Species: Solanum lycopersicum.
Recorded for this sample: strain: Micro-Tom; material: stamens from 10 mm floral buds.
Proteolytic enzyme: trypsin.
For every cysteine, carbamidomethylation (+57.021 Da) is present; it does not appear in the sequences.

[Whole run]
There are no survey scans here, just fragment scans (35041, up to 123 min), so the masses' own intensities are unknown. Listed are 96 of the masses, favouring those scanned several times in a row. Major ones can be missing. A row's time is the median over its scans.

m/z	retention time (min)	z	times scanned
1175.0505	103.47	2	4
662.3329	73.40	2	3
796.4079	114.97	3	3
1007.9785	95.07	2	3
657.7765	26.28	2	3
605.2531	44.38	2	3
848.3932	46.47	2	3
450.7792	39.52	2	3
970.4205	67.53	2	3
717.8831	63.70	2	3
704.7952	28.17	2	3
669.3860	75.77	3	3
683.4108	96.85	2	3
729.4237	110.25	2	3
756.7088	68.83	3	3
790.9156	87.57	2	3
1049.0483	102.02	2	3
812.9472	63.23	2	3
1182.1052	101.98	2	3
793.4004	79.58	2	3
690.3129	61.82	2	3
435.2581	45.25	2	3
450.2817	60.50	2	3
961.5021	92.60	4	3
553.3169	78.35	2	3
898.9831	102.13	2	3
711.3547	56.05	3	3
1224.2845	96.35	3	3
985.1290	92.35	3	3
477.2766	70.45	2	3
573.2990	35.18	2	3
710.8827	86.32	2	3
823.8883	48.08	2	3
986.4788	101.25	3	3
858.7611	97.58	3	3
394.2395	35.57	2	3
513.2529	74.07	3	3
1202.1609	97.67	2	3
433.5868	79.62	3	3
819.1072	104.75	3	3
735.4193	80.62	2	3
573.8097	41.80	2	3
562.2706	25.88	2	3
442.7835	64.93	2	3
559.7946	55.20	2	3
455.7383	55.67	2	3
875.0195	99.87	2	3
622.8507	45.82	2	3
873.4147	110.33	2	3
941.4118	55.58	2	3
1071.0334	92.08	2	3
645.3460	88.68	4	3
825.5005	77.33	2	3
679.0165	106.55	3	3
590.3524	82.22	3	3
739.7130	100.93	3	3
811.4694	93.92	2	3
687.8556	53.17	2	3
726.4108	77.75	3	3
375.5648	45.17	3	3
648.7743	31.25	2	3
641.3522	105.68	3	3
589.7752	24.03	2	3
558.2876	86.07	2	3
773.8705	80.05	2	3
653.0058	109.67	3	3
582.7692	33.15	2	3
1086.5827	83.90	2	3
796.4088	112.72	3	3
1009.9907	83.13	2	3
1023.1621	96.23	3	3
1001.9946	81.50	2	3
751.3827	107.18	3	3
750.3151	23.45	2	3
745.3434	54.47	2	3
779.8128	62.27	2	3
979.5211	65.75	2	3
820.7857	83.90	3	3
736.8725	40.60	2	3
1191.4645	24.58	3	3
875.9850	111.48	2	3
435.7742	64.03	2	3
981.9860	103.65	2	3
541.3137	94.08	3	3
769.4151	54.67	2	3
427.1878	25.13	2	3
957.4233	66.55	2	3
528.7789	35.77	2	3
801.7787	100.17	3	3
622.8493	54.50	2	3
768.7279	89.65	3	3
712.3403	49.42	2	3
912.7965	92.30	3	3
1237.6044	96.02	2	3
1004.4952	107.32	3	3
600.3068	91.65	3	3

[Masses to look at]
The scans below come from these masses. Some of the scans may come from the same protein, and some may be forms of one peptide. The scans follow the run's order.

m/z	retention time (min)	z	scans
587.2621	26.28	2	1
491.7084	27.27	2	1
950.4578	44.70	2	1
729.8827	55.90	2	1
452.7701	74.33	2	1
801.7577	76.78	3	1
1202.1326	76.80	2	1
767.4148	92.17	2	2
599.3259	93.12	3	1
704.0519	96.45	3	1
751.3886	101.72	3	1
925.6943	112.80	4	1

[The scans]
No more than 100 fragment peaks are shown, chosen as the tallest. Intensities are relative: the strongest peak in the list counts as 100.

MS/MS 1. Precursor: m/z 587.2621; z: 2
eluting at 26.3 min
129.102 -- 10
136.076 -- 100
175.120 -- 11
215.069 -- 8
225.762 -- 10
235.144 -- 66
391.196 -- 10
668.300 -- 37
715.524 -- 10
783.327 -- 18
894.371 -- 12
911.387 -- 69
Proposed sequence: YVQDYNSER
P(correct): 99%
Protein: Protein CASP (LOC101266645, A0A3Q7GXD6)
Assignments:
* 175.120 = y1
* 668.300 = y5
* 911.387 = y7
* 391.196 = b3
* 783.327 = b6
* 894.371 = y7-NH3
* 235.144 = a2
* 136.076 = immonium Y

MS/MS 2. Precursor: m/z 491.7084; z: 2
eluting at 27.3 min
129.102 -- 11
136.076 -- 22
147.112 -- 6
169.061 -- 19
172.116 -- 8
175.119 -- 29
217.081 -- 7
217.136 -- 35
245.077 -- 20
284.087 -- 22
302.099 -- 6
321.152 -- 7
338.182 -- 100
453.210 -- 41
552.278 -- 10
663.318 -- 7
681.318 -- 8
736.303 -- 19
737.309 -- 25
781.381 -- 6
Proposed sequence: EGDEVDYR
P(correct): 99%
Protein: 4-hydroxy-3-methylbut-2-en-1-yl diphosphate synthase (ferredoxin), chloroplastic (HDS, Q8GZR6)
Assignments:
* 175.119 = y1
* 338.182 = y2
* 453.210 = y3
* 552.278 = y4
* 681.318 = y5
* 302.099 = b3
* 321.152 = y2-NH3
* 169.061 = b2-H2O
* 284.087 = b3-H2O
* 217.081 = DE-CO internal
* 245.077 = DE internal
* 136.076 = immonium Y

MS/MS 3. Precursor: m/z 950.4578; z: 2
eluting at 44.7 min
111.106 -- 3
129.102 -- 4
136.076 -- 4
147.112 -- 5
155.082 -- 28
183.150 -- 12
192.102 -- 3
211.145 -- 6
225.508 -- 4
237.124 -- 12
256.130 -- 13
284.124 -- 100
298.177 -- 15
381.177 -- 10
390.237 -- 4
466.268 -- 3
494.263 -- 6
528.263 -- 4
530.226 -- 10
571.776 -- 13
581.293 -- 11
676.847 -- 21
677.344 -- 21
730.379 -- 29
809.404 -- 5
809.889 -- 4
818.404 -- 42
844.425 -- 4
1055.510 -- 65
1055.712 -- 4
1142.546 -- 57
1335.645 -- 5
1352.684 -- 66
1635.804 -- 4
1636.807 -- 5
Proposed sequence: YTPGEPISPNNPNEGSVK
P(correct): 90%
Protein: Uncharacterized protein (A0A3Q7FY98)
Assignments:
* 147.112 = y1
* 390.237 = y4
* 730.379 = y7
* 844.425 = y8
* 1055.510 = y10
* 528.263 = y10 2+
* 1142.546 = y11
* 571.776 = y11 2+
* 1352.684 = y13
* 676.847 = y13 2+
* 1635.804 = y16
* 818.404 = y16 2+
* 129.102 = y1-H2O
* 1335.645 = y13-NH3
* 809.404 = y16-H2O 2+
* 809.889 = y16-NH3 2+
* 530.226 = b5-H2O
* 237.124 = a2
* 155.082 = PG internal
* 183.150 = PI-CO internal
* 211.145 = PI internal
* 256.130 = TPG internal
* 284.124 = PGE internal
* 298.177 = PIS internal
* 381.177 = PGEP internal
* 494.263 = PGEPI internal
* 581.293 = PGEPIS internal
* 136.076 = immonium Y
* 677.344 = y13 2+ isotope
* 1636.807 = y16 isotope

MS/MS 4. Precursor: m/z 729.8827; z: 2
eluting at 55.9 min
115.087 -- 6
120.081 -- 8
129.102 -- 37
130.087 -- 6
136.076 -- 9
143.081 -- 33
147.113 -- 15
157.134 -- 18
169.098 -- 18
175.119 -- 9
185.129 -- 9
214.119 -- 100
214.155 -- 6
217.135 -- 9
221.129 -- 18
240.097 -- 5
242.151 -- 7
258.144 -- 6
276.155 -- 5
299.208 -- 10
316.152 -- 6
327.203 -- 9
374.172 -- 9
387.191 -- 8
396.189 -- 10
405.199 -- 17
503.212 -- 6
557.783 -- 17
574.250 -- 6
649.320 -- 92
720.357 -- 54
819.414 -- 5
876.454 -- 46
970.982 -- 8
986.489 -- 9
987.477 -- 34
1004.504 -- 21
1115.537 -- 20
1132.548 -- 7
Proposed sequence: AAALQQGVAPFEEK
P(correct): 99%
Protein: 4-hydroxy-3-methylbut-2-en-1-yl diphosphate synthase (ferredoxin), chloroplastic (HDS, Q8GZR6)
Assignments:
* 147.113 = y1
* 276.155 = y2
* 405.199 = y3
* 649.320 = y5
* 720.357 = y6
* 876.454 = y8
* 1004.504 = y9
* 143.081 = b2
* 214.119 = b3
* 327.203 = b4
* 129.102 = y1-H2O
* 130.087 = y1-NH3
* 258.144 = y2-H2O
* 387.191 = y3-H2O
* 986.489 = y9-H2O
* 987.477 = y9-NH3
* 1115.537 = y10-NH3
* 557.783 = y10-H2O 2+
* 115.087 = a2
* 299.208 = a4
* 157.134 = AL-CO internal
* 169.098 = AP internal
* 185.129 = AL internal
* 214.155 = LQ-CO internal
* 242.151 = LQ internal
* 374.172 = PFE internal
* 503.212 = PFEE internal
* 120.081 = immonium F

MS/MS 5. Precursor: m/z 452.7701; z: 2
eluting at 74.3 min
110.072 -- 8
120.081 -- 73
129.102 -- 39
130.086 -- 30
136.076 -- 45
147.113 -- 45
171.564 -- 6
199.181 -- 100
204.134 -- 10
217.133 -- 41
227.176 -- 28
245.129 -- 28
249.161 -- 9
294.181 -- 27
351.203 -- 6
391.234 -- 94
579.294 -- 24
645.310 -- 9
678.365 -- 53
Proposed sequence: LIVGMPFK
P(correct): 99%
Protein: 4-hydroxy-3-methylbut-2-en-1-yl diphosphate synthase (ferredoxin), chloroplastic (HDS, Q8GZR6)
Assignments:
* 147.113 = y1
* 294.181 = y2
* 391.234 = y3
* 579.294 = y5
* 678.365 = y6
* 227.176 = b2
* 129.102 = y1-H2O
* 130.086 = y1-NH3
* 199.181 = a2
* 217.133 = PF-CO internal
* 245.129 = PF internal
* 120.081 = immonium F

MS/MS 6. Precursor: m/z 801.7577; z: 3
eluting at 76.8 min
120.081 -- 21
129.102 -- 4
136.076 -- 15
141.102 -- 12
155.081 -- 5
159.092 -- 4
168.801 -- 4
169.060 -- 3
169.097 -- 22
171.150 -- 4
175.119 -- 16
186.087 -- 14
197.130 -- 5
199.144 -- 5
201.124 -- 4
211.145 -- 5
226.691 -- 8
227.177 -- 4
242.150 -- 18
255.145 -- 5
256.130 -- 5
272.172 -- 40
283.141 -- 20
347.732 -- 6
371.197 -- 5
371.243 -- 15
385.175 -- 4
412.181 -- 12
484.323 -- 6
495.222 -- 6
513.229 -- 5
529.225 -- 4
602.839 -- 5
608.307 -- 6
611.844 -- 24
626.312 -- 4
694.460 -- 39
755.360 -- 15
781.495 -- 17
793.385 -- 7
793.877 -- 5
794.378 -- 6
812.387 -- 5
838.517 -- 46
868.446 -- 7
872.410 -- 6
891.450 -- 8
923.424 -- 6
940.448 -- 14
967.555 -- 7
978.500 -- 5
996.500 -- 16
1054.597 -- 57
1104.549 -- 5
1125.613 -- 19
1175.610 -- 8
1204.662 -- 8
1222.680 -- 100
Proposed sequence: ANPGQETIELQPASEGSPLLVPR
P(correct): 99%
Protein: 4-hydroxy-3-methylbut-2-en-1-yl diphosphate synthase (ferredoxin), chloroplastic (HDS, Q8GZR6)
Assignments:
* 175.119 = y1
* 272.172 = y2
* 371.243 = y3
* 484.323 = y4
* 694.460 = y6
* 347.732 = y6 2+
* 781.495 = y7
* 838.517 = y8
* 967.555 = y9
* 1054.597 = y10
* 1125.613 = y11
* 1222.680 = y12
* 611.844 = y12 2+
* 186.087 = b2
* 283.141 = b3
* 940.448 = b9
* 1204.662 = y12-H2O
* 602.839 = y12-H2O 2+
* 169.060 = b2-NH3
* 793.385 = b8-H2O
* 794.378 = b8-NH3
* 923.424 = b9-NH3
* 255.145 = a3
* 141.102 = PA-CO internal
* 155.081 = PG internal
* 169.097 = PA internal
* 197.130 = VP internal
* 211.145 = PL internal
* 227.177 = LL internal
* 242.150 = LQ internal
* 256.130 = PAS internal
* 385.175 = PASE internal
* 412.181 = PGQE internal
* 513.229 = PGQET internal
* 529.225 = PASEGS internal
* 626.312 = PGQETI internal

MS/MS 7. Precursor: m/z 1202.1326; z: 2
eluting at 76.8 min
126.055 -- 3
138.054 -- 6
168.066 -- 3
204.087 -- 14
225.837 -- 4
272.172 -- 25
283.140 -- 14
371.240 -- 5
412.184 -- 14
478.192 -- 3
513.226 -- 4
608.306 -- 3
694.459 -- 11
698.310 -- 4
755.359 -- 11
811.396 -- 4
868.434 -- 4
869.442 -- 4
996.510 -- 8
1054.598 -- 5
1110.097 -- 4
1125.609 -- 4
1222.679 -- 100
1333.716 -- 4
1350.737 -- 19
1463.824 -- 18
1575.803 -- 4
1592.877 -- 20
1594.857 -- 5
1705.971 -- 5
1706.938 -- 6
The same neutral mass as scan 6, in a different charge state and at about the same time. Shared peaks include scan 6's b3, y2, y3, y6, y10 and y12.
Proposed sequence: ANPGQETIELQPASEGSPLLVPR
P(correct): 99%
Protein: 4-hydroxy-3-methylbut-2-en-1-yl diphosphate synthase (ferredoxin), chloroplastic (HDS, Q8GZR6)
Assignments:
* 272.172 = y2
* 371.240 = y3
* 694.459 = y6
* 1054.598 = y10
* 1222.679 = y12
* 1350.737 = y13
* 1463.824 = y14
* 1592.877 = y15
* 1705.971 = y16
* 283.140 = b3
* 698.310 = b7
* 811.396 = b8
* 1333.716 = y13-NH3
* 412.184 = PGQE internal

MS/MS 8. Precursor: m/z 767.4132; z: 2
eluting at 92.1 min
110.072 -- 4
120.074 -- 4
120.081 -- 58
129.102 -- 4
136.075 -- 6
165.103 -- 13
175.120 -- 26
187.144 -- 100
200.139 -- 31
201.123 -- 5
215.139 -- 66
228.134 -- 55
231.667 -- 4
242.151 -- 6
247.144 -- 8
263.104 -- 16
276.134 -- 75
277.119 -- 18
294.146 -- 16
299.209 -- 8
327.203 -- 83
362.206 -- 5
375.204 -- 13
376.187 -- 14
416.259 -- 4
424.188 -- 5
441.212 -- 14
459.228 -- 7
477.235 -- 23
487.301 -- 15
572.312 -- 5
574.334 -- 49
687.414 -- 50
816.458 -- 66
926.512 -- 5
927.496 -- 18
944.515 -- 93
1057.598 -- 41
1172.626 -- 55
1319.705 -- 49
Proposed sequence: TLFDLQEISAQIR
P(correct): 90%
Protein: 4-hydroxy-3-methylbut-2-en-1-yl diphosphate synthase (ferredoxin), chloroplastic (HDS, Q8GZR6)
Assignments:
* 175.120 = y1
* 416.259 = y3
* 487.301 = y4
* 574.334 = y5
* 687.414 = y6
* 816.458 = y7
* 944.515 = y8
* 1057.598 = y9
* 1172.626 = y10
* 1319.705 = y11
* 215.139 = b2
* 362.206 = b3
* 477.235 = b4
* 926.512 = y8-H2O
* 927.496 = y8-NH3
* 459.228 = b4-H2O
* 572.312 = b5-H2O
* 187.144 = a2
* 201.123 = IS internal
* 242.151 = LQ internal
* 263.104 = FD internal
* 376.187 = LFD internal
* 120.081 = immonium F

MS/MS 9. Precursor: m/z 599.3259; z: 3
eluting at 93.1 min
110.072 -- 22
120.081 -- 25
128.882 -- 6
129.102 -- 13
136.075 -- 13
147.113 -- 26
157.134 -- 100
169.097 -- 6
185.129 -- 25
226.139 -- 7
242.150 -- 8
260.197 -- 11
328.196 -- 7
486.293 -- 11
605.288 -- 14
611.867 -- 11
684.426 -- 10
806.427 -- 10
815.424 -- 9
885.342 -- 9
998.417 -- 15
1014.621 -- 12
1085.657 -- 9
Proposed sequence: AIEMEHATDALIQLIK
P(correct): 90%
Protein: 4-hydroxy-3-methylbut-2-en-1-yl diphosphate synthase (ferredoxin), chloroplastic (HDS, Q8GZR6)
Assignments:
* 147.113 = y1
* 260.197 = y2
* 1014.621 = y9
* 1085.657 = y10
* 611.867 = y11 2+
* 806.427 = y14 2+
* 185.129 = b2
* 998.417 = b9
* 129.102 = y1-H2O
* 157.134 = a2
* 242.150 = IQ internal
* 110.072 = immonium H
Another precursor seems to contribute: YRPGMPILSVVVPEIK [z=3] - y4 486.293, b5 605.288, y6 684.426, b7 815.424

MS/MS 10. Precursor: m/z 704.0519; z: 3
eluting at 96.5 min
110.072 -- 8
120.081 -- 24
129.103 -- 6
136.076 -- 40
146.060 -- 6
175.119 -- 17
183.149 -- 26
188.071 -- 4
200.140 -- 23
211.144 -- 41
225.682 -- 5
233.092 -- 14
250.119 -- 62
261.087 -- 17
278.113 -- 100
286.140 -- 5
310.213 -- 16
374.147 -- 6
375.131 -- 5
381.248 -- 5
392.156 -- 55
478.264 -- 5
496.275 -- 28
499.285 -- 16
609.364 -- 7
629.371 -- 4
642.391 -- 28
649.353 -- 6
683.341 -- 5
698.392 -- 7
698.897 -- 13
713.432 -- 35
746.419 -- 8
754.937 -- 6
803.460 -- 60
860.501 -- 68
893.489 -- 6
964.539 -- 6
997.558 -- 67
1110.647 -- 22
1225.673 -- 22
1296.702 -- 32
Proposed sequence: NYNIPLVADIHFAPSVALR
P(correct): 99%
Protein: 4-hydroxy-3-methylbut-2-en-1-yl diphosphate synthase (ferredoxin), chloroplastic (HDS, Q8GZR6)
Assignments:
* 175.119 = y1
* 642.391 = y6
* 713.432 = y7
* 860.501 = y8
* 997.558 = y9
* 499.285 = y9 2+
* 1110.647 = y10
* 1225.673 = y11
* 1296.702 = y12
* 698.392 = y13 2+
* 754.937 = y14 2+
* 803.460 = y15 2+
* 278.113 = b2
* 392.156 = b3
* 746.419 = y14-NH3 2+
* 261.087 = b2-NH3
* 374.147 = b3-H2O
* 375.131 = b3-NH3
* 250.119 = a2
* 183.149 = IP-CO internal
* 211.144 = IP internal
* 286.140 = VAD internal
* 310.213 = PLV internal
* 381.248 = PLVA internal
* 496.275 = PLVAD internal
* 609.364 = PLVADI internal
* 110.072 = immonium H
* 120.081 = immonium F
* 136.076 = immonium Y

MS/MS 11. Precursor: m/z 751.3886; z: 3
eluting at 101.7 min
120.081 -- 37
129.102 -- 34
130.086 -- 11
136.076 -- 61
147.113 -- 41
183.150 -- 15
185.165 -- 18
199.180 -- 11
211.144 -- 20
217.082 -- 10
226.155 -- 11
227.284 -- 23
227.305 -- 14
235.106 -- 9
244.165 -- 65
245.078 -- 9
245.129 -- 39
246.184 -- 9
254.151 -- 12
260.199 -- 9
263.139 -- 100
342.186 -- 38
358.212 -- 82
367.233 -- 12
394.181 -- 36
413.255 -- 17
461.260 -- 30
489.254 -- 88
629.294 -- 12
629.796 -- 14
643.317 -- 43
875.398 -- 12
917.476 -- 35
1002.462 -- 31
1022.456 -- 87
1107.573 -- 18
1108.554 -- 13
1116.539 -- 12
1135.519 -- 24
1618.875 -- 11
Proposed sequence: no reliable match

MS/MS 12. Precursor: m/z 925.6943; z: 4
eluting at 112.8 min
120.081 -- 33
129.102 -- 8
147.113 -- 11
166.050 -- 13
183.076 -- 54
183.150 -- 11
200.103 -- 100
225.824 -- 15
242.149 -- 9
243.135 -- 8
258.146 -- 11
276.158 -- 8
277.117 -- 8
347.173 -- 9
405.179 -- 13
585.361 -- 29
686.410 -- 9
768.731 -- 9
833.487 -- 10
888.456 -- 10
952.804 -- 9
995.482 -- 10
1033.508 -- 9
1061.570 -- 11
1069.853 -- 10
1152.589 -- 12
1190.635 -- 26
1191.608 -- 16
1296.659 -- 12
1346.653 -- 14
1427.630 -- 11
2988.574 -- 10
Proposed sequence: AQFEQLEYTEDDYQKELEHIEEVFTPLVEK
P(correct): 90%
Protein: 4-hydroxy-3-methylbut-2-en-1-yl diphosphate synthase (ferredoxin), chloroplastic (HDS, Q8GZR6)
Assignments:
* 147.113 = y1
* 276.158 = y2
* 585.361 = y5
* 686.410 = y6
* 833.487 = y7
* 1190.635 = y10
* 200.103 = b2
* 347.173 = b3
* 129.102 = y1-H2O
* 258.146 = y2-H2O
* 183.076 = b2-NH3
* 242.149 = QL internal
* 243.135 = LE internal
* 277.117 = FE internal
* 405.179 = QFE internal
* 120.081 = immonium F

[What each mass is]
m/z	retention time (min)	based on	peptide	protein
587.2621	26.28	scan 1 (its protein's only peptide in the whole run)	YVQDYNSER	Protein CASP (A0A3Q7GXD6) (rests on one peptide)
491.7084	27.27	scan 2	EGDEVDYR	HDS
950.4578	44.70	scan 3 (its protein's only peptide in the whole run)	YTPGEPISPNNPNEGSVK	Uncharacterized protein (A0A3Q7FY98) (rests on one peptide)
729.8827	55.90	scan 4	AAALQQGVAPFEEK	HDS
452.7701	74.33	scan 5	LIVGMPFK	HDS
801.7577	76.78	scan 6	ANPGQETIELQPASEGSPLLVPR	HDS
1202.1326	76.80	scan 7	ANPGQETIELQPASEGSPLLVPR	HDS
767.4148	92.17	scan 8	TLFDLQEISAQIR	HDS
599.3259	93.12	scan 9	AIEMEHATDALIQLIK	HDS
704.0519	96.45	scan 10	NYNIPLVADIHFAPSVALR	HDS
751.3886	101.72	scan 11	unassigned	-
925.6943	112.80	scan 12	AQFEQLEYTEDDYQKELEHIEEVFTPLVEK	HDS

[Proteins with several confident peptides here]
- Scans 2, 4, 5, 6, 7, 8, 9, 10 and 12: 8 peptides of 4-hydroxy-3-methylbut-2-en-1-yl diphosphate synthase (ferredoxin), chloroplastic (HDS, Q8GZR6). These scans cover residues 50-72, 158-176, 196-225, 366-379, 398-405, 437-444, 650-662 and 713-728 of its 740 residues.